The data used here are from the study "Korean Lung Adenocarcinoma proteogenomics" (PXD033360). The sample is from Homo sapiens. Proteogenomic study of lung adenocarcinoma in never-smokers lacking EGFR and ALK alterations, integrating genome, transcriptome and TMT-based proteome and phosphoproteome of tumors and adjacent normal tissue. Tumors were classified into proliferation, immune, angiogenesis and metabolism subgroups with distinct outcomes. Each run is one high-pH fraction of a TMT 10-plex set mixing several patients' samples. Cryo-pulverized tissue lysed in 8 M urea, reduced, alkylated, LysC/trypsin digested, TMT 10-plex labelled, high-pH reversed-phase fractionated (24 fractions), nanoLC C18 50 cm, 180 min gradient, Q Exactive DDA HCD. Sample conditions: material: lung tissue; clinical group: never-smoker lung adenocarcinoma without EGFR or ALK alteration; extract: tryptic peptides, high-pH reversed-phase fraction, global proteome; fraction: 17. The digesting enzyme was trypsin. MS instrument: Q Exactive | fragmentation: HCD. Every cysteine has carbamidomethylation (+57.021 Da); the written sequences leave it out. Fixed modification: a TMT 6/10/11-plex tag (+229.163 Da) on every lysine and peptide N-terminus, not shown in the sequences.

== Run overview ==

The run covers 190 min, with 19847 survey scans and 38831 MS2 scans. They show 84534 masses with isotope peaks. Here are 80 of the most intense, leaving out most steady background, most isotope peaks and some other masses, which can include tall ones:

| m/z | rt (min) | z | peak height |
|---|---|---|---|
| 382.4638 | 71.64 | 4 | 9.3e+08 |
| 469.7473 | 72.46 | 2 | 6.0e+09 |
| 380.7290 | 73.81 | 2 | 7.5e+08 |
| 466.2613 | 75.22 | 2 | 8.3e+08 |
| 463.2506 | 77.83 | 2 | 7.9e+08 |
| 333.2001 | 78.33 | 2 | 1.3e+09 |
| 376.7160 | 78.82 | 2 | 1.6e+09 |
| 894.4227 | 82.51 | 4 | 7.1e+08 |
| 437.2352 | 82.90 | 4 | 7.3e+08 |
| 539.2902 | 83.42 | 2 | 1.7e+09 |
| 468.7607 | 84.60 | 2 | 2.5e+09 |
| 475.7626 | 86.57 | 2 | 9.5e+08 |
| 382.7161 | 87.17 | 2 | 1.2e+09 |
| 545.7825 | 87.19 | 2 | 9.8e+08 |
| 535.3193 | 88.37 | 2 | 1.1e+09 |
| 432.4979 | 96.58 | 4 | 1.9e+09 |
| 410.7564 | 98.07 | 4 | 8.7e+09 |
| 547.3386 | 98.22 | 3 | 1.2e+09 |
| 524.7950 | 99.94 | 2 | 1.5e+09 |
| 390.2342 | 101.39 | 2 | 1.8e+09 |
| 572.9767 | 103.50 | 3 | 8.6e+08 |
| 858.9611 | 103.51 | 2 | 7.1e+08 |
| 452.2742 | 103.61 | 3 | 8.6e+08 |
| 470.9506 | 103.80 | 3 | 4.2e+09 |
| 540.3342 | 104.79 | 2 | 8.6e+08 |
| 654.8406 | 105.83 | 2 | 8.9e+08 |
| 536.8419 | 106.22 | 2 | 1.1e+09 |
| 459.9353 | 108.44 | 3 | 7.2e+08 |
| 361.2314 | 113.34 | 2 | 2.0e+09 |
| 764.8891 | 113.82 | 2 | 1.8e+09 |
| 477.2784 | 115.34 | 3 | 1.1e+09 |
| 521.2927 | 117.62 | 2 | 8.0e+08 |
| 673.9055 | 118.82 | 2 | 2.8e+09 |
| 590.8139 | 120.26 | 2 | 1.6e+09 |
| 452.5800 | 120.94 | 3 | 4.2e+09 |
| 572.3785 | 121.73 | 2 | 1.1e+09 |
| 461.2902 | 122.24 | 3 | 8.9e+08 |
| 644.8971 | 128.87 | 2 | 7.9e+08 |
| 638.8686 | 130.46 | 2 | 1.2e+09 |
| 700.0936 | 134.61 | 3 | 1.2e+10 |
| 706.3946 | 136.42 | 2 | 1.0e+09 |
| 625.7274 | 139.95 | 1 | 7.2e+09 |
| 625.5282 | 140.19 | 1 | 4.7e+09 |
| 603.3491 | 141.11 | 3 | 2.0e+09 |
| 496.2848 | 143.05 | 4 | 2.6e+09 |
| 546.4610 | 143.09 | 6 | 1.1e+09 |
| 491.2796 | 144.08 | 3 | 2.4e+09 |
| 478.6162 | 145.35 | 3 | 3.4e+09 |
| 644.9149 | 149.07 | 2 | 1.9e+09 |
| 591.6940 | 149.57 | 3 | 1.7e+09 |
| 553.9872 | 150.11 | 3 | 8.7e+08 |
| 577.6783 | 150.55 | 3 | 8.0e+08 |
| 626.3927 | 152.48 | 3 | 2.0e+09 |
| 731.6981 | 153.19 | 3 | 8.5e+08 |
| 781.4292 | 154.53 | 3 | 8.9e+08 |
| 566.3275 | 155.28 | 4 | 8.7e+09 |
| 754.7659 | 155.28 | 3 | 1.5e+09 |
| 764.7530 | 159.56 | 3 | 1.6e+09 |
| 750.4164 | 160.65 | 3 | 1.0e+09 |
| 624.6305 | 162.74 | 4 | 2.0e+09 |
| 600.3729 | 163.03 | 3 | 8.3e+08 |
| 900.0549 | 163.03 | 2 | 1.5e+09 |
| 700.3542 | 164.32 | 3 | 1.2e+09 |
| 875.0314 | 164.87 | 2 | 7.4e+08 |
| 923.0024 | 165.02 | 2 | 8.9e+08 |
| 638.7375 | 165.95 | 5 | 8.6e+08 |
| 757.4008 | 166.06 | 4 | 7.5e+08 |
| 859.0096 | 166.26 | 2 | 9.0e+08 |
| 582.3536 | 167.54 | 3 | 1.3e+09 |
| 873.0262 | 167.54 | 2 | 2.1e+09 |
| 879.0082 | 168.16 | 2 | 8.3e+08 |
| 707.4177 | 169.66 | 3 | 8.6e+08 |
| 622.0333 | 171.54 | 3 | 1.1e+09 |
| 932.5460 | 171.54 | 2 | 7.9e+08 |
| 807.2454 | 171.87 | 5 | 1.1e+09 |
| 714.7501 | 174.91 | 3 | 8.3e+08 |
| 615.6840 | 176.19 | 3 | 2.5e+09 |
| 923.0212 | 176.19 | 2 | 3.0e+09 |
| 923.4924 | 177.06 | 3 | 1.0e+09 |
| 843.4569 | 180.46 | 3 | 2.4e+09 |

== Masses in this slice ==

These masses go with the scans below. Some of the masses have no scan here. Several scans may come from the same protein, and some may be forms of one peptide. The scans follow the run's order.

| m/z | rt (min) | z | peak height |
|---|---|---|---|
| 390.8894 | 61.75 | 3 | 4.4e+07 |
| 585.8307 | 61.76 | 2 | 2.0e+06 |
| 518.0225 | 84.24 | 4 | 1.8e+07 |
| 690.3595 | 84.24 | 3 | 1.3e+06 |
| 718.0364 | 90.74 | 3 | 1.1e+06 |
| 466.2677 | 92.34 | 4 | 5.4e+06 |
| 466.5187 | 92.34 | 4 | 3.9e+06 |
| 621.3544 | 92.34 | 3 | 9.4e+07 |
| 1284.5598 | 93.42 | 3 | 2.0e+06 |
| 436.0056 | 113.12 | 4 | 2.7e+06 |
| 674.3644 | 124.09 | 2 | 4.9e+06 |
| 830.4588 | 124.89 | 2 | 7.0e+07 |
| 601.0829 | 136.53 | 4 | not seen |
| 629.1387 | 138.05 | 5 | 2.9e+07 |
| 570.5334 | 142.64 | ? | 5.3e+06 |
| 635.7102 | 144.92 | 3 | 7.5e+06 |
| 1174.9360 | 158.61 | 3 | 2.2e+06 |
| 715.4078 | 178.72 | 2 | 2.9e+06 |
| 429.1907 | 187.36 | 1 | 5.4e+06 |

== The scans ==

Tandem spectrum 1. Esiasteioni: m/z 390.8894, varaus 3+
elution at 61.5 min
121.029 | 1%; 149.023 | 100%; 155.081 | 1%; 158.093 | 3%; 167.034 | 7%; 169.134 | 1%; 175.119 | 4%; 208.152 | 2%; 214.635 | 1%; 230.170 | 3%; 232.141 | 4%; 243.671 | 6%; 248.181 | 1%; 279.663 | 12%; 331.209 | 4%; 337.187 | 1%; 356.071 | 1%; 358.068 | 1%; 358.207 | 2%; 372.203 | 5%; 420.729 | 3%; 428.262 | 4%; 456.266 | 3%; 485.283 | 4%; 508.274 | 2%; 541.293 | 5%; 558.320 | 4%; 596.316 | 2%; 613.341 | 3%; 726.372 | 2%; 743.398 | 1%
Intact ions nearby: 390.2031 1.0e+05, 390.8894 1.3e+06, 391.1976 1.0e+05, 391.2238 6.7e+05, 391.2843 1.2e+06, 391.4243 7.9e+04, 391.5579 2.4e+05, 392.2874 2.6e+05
Labelled peaks:
279.663	b3^2+
541.293	b3-NH3
372.203	b5^2+
331.209	y3
175.119	y1
428.262	y4
485.283	y5
232.141	y2
558.320	b3
420.729	b6^2+
613.341	y6
158.093	y1-NH3
230.170	tag ion
596.316	y6-NH3
726.372	b5-NH3
214.635	y4^2+
743.398	b5
Interpretation: RGDQGPVGR (confident)
From: Collagen alpha-2(I) chain (COL1A2, P08123)

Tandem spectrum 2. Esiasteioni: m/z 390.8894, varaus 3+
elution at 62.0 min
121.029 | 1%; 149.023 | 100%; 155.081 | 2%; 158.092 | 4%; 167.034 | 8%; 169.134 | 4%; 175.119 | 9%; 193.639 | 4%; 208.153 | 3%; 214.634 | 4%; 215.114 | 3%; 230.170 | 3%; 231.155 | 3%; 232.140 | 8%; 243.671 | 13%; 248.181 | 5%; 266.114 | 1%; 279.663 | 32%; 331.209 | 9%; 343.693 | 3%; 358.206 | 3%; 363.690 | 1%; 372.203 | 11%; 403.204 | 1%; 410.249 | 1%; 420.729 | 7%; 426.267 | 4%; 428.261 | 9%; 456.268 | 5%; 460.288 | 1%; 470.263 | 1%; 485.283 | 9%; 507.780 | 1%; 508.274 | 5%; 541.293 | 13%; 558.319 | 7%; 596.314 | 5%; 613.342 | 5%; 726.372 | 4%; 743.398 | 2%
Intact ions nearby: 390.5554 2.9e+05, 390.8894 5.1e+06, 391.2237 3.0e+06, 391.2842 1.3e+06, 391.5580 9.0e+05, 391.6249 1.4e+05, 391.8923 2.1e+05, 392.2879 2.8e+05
Same precursor as scan 1 and at about the same time. Shared peaks include that scan's b6^2+, y1, y2, y3, y4, y4^2+, y5 and y6.
Labelled peaks:
279.663	b3^2+
541.293	b3-NH3
372.203	b5^2+
331.209	y3
428.261	y4
175.119	y1
485.283	y5
232.140	y2
558.319	b3
420.729	b6^2+
613.342	y6
596.314	y6-NH3
726.372	b5-NH3
158.092	y1-NH3
214.634	y4^2+
193.639	b1^2+
426.267	b2-NH3
215.114	y2-NH3
230.170	tag ion
343.693	b4^2+
743.398	b5
155.081	internal GP
470.263	b7^2+
363.690	b5-NH3^2+
410.249	y4-H2O
Interpretation: RGDQGPVGR (confident)
From: Collagen alpha-2(I) chain (COL1A2, P08123)

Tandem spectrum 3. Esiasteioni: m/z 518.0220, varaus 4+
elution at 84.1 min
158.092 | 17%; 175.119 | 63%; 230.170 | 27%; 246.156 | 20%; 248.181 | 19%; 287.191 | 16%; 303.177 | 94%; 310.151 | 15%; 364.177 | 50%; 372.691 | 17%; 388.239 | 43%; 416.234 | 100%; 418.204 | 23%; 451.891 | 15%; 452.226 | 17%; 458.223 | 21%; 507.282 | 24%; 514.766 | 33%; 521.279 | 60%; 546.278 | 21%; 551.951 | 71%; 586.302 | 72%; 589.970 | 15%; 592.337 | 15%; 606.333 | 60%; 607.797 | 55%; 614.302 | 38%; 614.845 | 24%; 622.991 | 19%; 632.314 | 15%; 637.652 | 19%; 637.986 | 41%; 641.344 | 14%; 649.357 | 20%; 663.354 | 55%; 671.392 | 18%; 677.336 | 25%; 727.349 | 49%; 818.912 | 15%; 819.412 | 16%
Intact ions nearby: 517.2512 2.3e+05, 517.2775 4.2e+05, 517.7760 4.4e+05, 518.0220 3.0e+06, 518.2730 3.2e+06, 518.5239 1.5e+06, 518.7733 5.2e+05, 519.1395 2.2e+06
Labelled peaks:
416.234	b2
303.177	y3
586.302	b4
551.951	y16^3+
175.119	y1
521.279	b8^2+
606.333	b10^2+
663.354	b11^2+
607.797	y12^2+
364.177	y7-NH3^2+
727.349	y7-NH3
388.239	a2
614.302	y6-NH3
514.766	y10^2+
230.170	tag ion
677.336	y13-NH3^2+
418.204	y4
458.223	y9^2+
246.156	y2
158.092	y1-NH3
372.691	y7^2+
819.412	y16-NH3^2+ isotope
287.191	b1
818.912	y16-NH3^2+
Interpretation: GEP(+15.99)GLRGEIGNP(+15.99)GRDGAR (leaning)
From: Collagen alpha-2(I) chain (COL1A2, P08123), if the peptide is right

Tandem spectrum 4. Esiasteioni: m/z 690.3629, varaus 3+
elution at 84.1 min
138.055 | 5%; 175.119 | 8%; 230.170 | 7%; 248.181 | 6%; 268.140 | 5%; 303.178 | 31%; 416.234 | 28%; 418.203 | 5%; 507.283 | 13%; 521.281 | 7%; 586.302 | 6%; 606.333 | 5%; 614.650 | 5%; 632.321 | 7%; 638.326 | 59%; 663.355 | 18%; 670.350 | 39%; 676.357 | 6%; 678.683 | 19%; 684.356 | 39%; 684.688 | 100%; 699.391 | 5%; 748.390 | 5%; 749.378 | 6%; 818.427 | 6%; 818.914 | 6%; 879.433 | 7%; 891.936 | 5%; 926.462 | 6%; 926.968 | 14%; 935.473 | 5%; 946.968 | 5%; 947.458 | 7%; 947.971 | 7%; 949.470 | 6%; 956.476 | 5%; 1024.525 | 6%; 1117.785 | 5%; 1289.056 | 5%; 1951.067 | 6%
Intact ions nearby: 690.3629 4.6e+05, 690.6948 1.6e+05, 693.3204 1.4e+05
Labelled peaks:
684.688	prec-NH3^3+
684.356	prec-H2O^3+
303.178	y3
416.234	b2
663.355	b11^2+
175.119	y1
521.281	b8^2+
230.170	tag ion
818.914	y16-NH3^2+
586.302	b4
1024.525	b8-NH3
818.427	y16-H2O^2+
606.333	b10^2+
699.391	b5
418.203	y4
748.390	b13^2+
Interpretation: GEP(+15.99)GLRGEIGNP(+15.99)GRDGAR (leaning)
From: Collagen alpha-2(I) chain (COL1A2, P08123), if the peptide is right

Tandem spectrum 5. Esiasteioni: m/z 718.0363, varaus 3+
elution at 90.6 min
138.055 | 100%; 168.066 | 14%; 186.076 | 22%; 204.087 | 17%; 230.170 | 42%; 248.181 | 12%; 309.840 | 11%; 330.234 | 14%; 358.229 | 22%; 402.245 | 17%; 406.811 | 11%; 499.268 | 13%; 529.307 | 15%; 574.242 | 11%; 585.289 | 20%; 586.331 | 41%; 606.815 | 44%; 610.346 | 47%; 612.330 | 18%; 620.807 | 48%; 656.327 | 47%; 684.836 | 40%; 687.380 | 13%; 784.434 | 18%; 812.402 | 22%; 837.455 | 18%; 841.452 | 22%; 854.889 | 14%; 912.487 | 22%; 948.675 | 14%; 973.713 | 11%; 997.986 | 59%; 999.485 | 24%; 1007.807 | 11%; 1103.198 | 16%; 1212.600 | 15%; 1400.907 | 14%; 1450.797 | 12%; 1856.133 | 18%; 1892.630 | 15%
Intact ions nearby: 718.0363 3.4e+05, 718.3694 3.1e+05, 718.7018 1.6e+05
Labelled peaks:
620.807	b11^2+
656.327	b12^2+
230.170	tag ion
586.331	y6
684.836	b13^2+
912.487	y10
812.402	b16^2+
841.452	y9
585.289	b10^2+
612.330	b4-NH3
784.434	y8
529.307	y5
687.380	y7
Interpretation: GERGPP(+15.99)GESGAAGPTGPIGSR (doubtful)
From: Collagen alpha-2(I) chain (COL1A2, P08123), if the peptide is right

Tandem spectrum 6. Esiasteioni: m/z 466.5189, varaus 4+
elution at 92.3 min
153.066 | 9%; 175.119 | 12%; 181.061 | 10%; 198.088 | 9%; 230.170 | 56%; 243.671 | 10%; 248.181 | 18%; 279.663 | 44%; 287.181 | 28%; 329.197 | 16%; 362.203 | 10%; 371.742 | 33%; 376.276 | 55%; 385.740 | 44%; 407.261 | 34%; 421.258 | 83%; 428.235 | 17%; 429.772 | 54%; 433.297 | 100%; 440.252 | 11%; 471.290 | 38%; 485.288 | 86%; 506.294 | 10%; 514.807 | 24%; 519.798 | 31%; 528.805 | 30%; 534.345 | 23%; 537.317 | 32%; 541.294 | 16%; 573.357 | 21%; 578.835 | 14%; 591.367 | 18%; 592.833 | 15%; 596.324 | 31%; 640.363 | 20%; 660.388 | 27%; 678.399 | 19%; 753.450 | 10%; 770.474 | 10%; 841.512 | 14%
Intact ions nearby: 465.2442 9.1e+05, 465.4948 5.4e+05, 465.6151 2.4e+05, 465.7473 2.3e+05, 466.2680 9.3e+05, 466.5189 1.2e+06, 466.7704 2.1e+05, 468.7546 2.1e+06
Labelled peaks:
433.297	y2
485.288	b7^2+
421.258	b6^2+
230.170	tag ion
376.276	y1
279.663	b3^2+
385.740	b5^2+
519.798	b8-H2O^2+
528.805	b8^2+
287.181	y4-H2O^2+
660.388	y5-H2O
534.345	y3
573.357	y4-H2O
640.363	b4-NH3
678.399	y5
591.367	y4
329.197	b4^2+
541.294	b3-NH3
592.833	b9^2+
841.512	b6
753.450	b5-NH3
770.474	b5
Interpretation: GRDVIAQSQSGTGK as its M+1 isotope (confident)
From: Eukaryotic initiation factor 4A-III (EIF4A3, P38919)

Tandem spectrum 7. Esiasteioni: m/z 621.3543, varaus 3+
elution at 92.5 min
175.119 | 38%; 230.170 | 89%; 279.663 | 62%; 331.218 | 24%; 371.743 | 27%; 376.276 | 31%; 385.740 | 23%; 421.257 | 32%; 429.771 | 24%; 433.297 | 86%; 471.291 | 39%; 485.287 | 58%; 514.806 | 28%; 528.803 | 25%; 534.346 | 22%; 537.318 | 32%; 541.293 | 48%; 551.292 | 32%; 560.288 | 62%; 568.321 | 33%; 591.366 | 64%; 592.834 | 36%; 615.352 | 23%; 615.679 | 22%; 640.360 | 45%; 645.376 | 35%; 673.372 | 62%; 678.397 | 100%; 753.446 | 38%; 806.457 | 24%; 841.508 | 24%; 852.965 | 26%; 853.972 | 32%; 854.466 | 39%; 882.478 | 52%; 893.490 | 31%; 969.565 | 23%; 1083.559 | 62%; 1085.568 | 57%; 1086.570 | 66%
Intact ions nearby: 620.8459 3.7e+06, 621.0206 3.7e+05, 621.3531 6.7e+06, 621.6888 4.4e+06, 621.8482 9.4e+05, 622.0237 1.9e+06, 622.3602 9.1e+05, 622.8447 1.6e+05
Labelled peaks:
678.397	y5
230.170	tag ion
433.297	y2
591.366	y4
279.663	b3^2+
485.287	b7^2+
541.293	b3-NH3
640.360	b4-NH3
753.446	b5-NH3
592.834	b9^2+
421.257	b6^2+
893.490	y7
376.276	y1
528.803	b8^2+
806.457	y6
841.508	b6
615.352	prec-H2O^3+
385.740	b5^2+
969.565	b7
534.346	y3
615.679	prec-NH3^3+
Interpretation: GRDVIAQSQSGTGK (confident)
From: Eukaryotic initiation factor 4A-III (EIF4A3, P38919)
Apparently also in the isolation window: EGGSLPPQAR (2+, m/z 620.85): y1 175.119, b4 560.288, y5 568.321, b5 673.372, y9 882.478

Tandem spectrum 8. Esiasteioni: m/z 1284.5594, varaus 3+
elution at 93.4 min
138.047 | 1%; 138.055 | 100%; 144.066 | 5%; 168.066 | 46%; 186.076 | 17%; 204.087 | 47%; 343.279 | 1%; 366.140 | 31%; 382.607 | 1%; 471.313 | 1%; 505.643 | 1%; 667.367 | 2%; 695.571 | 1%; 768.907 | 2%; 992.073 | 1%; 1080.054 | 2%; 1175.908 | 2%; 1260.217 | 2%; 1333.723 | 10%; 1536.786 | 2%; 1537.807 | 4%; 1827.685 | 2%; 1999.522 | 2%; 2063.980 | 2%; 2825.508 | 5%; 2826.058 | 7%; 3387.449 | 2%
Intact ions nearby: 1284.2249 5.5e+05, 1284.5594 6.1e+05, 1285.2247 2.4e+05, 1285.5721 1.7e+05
Labelled peaks: none
Interpretation: no confident match

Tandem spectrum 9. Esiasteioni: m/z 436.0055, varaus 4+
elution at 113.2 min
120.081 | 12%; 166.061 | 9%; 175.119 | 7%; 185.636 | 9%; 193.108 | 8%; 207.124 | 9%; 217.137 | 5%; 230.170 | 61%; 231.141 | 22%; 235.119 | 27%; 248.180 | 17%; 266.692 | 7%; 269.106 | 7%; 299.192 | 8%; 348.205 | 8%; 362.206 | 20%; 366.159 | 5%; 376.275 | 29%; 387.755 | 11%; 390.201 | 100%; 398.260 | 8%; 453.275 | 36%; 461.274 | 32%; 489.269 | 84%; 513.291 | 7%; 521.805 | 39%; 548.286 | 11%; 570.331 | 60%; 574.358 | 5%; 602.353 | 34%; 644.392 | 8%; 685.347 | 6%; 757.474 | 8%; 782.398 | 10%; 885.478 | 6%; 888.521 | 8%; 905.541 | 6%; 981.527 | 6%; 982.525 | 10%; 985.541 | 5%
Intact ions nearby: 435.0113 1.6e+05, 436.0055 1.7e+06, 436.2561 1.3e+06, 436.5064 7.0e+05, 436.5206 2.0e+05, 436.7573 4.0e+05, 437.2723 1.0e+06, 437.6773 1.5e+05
Labelled peaks:
390.201	b1
489.269	b2
230.170	tag ion
570.331	y7^2+
521.805	y6^2+
453.275	y5^2+
602.353	b3
461.274	a2
376.275	y1
235.119	internal PH
362.206	a1
387.755	y4^2+
207.124	internal PH-CO
348.205	y6^3+
888.521	y5-NH3
757.474	y4-NH3
644.392	y3-NH3
513.291	y6-NH3^2+
266.692	y2^2+
269.106	internal HM
905.541	y5
366.159	internal PHM
574.358	a3
Interpretation: CVLPHMIERK (confident)
From: Dehydrogenase/reductase SDR family member 7 (DHRS7, Q9Y394)

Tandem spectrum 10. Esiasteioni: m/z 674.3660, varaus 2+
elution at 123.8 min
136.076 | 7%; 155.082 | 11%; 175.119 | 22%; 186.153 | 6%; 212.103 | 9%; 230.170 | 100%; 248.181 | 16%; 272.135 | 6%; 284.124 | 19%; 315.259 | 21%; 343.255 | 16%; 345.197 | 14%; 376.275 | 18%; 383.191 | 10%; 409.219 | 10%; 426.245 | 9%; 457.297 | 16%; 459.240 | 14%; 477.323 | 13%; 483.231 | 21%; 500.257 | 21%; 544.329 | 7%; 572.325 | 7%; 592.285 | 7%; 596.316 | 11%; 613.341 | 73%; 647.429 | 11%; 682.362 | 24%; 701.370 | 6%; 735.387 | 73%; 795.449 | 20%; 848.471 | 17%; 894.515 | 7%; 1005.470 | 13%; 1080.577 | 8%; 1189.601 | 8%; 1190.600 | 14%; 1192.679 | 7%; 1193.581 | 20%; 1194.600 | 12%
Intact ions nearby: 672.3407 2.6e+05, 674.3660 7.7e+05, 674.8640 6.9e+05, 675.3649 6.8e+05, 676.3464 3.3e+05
Labelled peaks:
230.170	tag ion
613.341	y5
735.387	b4
175.119	y1
483.231	y4-NH3
315.259	a1
500.257	y4
848.471	b5
343.255	b1
457.297	b2
1005.470	y8
596.316	y5-NH3
212.103	internal PN
136.076	immonium Y
272.135	y2-NH3
Interpretation: INYDLPNNR (confident)
From: Eukaryotic initiation factor 4A-III (EIF4A3, P38919)

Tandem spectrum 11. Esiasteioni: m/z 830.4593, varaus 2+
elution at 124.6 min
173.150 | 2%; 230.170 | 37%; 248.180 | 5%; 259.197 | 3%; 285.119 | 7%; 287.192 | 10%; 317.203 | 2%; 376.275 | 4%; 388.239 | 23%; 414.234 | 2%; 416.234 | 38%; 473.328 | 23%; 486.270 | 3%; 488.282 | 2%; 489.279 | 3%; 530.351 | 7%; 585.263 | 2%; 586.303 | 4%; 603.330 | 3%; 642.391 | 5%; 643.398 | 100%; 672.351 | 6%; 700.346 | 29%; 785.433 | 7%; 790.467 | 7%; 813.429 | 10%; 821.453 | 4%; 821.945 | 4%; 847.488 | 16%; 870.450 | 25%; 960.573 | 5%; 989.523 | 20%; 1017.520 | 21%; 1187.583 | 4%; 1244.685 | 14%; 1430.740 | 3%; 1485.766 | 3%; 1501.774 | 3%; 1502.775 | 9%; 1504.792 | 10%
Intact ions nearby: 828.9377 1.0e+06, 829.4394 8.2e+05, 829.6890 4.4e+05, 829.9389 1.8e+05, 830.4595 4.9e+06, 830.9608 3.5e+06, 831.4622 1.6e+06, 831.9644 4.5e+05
Labelled peaks:
643.398	y4
416.234	b2
230.170	tag ion
700.346	b5
870.450	b7
388.239	a2
473.328	y2
1017.520	b8
989.523	a8
847.488	y6
1244.685	y10
813.429	b6
287.192	b1
785.433	a6
285.119	internal P(+15.99)GN
530.351	y3
790.467	y5
672.351	a5
960.573	y7
1187.583	b10
821.945	prec-NH3^2+
376.275	y1
586.303	b4
821.453	prec-H2O^2+
259.197	a1
Interpretation: GEP(+15.99)GNIGFP(+15.99)GPK (leaning)
From: Collagen alpha-2(I) chain (COL1A2, P08123), if the peptide is right

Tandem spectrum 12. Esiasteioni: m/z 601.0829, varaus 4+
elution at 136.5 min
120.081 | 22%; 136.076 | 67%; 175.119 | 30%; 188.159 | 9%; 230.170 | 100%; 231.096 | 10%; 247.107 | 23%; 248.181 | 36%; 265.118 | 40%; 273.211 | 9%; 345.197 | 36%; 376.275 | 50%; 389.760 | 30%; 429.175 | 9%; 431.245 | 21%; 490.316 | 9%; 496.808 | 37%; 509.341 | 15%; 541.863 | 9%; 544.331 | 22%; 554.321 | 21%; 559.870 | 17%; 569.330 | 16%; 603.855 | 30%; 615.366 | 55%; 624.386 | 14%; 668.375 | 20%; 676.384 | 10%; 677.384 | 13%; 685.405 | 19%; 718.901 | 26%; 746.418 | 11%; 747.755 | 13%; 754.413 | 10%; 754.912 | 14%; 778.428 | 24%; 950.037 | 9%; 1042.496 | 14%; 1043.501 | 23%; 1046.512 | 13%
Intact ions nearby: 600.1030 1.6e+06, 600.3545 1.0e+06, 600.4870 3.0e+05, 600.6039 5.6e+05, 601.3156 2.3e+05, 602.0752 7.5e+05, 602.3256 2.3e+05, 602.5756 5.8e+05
Labelled peaks:
230.170	tag ion
136.076	immonium Y
615.366	b4
376.275	y1
778.428	b5
544.331	b3
431.245	b2
559.870	y6^2+
509.341	y5^2+
624.386	y7^2+
746.418	y9^2+
Interpretation: NSIAYMDEETGNLKK as its M+1 isotope (confident)
From: Collagen alpha-2(I) chain (COL1A2, P08123)

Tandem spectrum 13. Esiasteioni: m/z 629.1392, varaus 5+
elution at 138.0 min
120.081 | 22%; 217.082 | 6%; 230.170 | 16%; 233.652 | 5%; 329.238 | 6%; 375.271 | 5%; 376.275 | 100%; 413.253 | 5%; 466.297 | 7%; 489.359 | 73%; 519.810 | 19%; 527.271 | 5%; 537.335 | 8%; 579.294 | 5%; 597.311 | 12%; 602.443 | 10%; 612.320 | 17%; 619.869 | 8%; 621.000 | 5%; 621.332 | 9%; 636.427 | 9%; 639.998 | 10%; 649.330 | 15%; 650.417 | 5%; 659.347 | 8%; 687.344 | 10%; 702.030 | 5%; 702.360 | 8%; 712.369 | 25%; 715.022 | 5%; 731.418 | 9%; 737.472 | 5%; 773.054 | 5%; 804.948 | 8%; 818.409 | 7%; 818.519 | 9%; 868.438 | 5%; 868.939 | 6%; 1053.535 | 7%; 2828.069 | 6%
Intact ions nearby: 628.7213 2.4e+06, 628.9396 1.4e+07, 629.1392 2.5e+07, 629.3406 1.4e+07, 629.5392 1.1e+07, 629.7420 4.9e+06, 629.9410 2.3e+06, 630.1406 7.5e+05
Labelled peaks:
376.275	y1
489.359	y2
712.369	b10^2+
230.170	tag ion
602.443	y3
818.519	y5
537.335	b3
466.297	b2
818.409	b12^2+
1053.535	b7
329.238	b1
217.082	internal SE
233.652	b2^2+
650.417	b4
527.271	b7^2+
Interpretation: VHAIQCDVRDPDM(+15.99)VQNTVSELIK (fairly confident)
From: 2,4-dienoyl-CoA reductase [(3E)-enoyl-CoA-producing], mitochondrial (DECR1, Q16698)

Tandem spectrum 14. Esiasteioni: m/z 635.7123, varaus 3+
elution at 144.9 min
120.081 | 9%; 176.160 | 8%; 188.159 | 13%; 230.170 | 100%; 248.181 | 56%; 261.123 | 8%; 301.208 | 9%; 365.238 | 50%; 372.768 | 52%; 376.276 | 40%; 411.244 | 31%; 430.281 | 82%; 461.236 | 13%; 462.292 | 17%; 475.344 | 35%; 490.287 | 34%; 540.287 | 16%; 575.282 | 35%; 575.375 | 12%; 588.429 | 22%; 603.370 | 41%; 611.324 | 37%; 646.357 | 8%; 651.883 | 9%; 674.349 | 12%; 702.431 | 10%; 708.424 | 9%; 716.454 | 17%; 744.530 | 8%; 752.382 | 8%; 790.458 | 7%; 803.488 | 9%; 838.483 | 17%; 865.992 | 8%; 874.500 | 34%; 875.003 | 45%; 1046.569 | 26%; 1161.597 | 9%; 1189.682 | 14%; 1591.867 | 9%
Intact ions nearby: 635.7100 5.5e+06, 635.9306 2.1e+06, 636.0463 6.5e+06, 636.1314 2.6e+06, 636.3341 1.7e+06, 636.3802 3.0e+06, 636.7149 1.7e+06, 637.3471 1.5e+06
Labelled peaks:
230.170	tag ion
430.281	y5^2+
372.768	y4^2+
603.370	b3
376.276	y1
475.344	y2
490.287	b2
1046.569	b8
588.429	y3
462.292	a2
716.454	b4
1189.682	y9
575.375	a3
651.883	y10^2+
1161.597	b9
803.488	b5
708.424	y11^2+
744.530	y4
Interpretation: PYLISGADDRLVK (confident)
From: Coatomer subunit beta' (COPB2, P35606)

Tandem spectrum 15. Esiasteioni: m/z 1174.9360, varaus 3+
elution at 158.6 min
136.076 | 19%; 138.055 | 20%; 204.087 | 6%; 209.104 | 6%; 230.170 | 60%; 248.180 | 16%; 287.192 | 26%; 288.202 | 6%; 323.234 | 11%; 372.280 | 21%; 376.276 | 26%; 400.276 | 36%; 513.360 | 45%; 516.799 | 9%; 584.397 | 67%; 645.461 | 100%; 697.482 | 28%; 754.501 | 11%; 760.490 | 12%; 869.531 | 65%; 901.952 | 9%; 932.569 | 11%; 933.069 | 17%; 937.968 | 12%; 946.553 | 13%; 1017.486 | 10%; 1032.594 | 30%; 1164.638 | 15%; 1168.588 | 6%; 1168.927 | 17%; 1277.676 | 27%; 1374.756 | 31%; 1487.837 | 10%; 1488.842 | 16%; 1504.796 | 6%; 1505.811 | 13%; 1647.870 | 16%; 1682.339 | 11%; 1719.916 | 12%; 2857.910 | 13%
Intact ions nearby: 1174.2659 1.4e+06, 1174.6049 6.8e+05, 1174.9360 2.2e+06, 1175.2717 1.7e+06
Labelled peaks:
645.461	y3
584.397	b4
869.531	b7
230.170	tag ion
513.360	b3
400.276	b2
1374.756	y11
1032.594	b8
697.482	b5
1277.676	b10
376.276	y1
287.192	b1
372.280	a2
136.076	immonium Y
1647.870	y13
1488.842	y12 isotope
946.553	y6
1505.811	b12 isotope
760.490	y4
323.234	y3^2+
754.501	b6
1487.837	y12
209.104	internal HA
1504.796	b12
Interpretation: GLLALGDYMNVQCHACIGGTNVGEDIRK as its M+3 isotope (fairly confident); else GLLALGDYMNVQ(+0.98)CHACIGGTNVGEDIRK as its M+2 isotope (doubtful)
The extra dalton could be deamidation or an isotope peak.
From: Eukaryotic initiation factor 4A-III (EIF4A3, P38919)

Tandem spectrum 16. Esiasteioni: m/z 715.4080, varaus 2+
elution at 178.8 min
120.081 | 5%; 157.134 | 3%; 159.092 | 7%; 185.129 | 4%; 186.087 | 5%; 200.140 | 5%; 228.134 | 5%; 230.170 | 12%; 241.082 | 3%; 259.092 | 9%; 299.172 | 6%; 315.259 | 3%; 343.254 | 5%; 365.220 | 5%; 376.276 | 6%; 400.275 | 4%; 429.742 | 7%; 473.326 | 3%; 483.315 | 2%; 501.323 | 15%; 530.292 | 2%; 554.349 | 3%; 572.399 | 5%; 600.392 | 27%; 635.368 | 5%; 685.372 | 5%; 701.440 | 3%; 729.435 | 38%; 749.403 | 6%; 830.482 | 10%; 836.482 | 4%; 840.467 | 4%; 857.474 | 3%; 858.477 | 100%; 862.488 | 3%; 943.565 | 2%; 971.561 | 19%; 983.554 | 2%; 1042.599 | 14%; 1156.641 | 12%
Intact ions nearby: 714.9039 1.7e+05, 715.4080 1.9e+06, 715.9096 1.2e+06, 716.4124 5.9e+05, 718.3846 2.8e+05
Labelled peaks:
858.477	b6
729.435	b5
600.392	b4
971.561	b7
501.323	b3
1042.599	b8
1156.641	b9
230.170	tag ion
830.482	a6
259.092	internal EE
299.172	internal LAN
200.140	internal NL-CO
343.254	b1
186.087	internal AN
572.399	a4
228.134	internal NL
840.467	b6-H2O
400.275	b2
185.129	internal LA
241.082	internal EE-H2O
157.134	internal LA-CO
473.326	a3
701.440	a5
315.259	a1
483.315	b3-H2O
943.565	a7
Interpretation: LGTVEELANLAA (confident)
From: 2,4-dienoyl-CoA reductase [(3E)-enoyl-CoA-producing], mitochondrial (DECR1, Q16698)

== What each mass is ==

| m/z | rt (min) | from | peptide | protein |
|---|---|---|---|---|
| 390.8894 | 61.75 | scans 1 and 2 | RGDQGPVGR | COL1A2 |
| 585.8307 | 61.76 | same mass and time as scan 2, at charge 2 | RGDQGPVGR | COL1A2 |
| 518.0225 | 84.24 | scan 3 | GEP(+15.99)GLRGEIGNP(+15.99)GRDGAR (uncertain) | COL1A2, if the peptide is right |
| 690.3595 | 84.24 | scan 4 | GEP(+15.99)GLRGEIGNP(+15.99)GRDGAR (uncertain) | COL1A2, if the peptide is right |
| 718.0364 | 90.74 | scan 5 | GERGPP(+15.99)GESGAAGPTGPIGSR (only a guess) | COL1A2, if the peptide is right |
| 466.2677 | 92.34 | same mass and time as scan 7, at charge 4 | GRDVIAQSQSGTGK | EIF4A3 |
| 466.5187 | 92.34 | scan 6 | GRDVIAQSQSGTGK as its M+1 isotope | EIF4A3 |
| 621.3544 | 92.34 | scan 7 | GRDVIAQSQSGTGK | EIF4A3 |
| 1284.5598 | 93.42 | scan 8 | unknown | - |
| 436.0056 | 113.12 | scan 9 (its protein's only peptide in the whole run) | CVLPHMIERK | DHRS7 (rests on one peptide) |
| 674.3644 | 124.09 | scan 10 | INYDLPNNR | EIF4A3 |
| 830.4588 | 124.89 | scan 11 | GEP(+15.99)GNIGFP(+15.99)GPK (uncertain) | COL1A2, if the peptide is right |
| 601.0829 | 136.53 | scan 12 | NSIAYMDEETGNLKK as its M+1 isotope | COL1A2 |
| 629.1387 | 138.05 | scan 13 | VHAIQCDVRDPDM(+15.99)VQNTVSELIK | DECR1 |
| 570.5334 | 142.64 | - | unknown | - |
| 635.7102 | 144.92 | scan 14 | PYLISGADDRLVK | COPB2 |
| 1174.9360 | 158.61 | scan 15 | GLLALGDYMNVQCHACIGGTNVGEDIRK as its M+3 isotope | EIF4A3 |
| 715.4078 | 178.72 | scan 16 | LGTVEELANLAA | DECR1 |
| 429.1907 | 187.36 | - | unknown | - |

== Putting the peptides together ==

- Scans 1, 2 and 12: 2 peptides of Collagen alpha-2(I) chain (COL1A2, P08123). These scans cover residues 822-830 and 1274-1288 of its 1366 residues. Scans 3, 4, 5 and 11 may belong here too.
- Scans 6, 7, 10 and 15: 3 peptides of Eukaryotic initiation factor 4A-III (EIF4A3, P38919). These scans cover residues 75-88, 125-152 and 350-358 of its 411 residues.
- Scans 13 and 16: 2 peptides of 2,4-dienoyl-CoA reductase [(3E)-enoyl-CoA-producing], mitochondrial (DECR1, Q16698). These scans cover residues 111-133 and 271-282 of its 335 residues.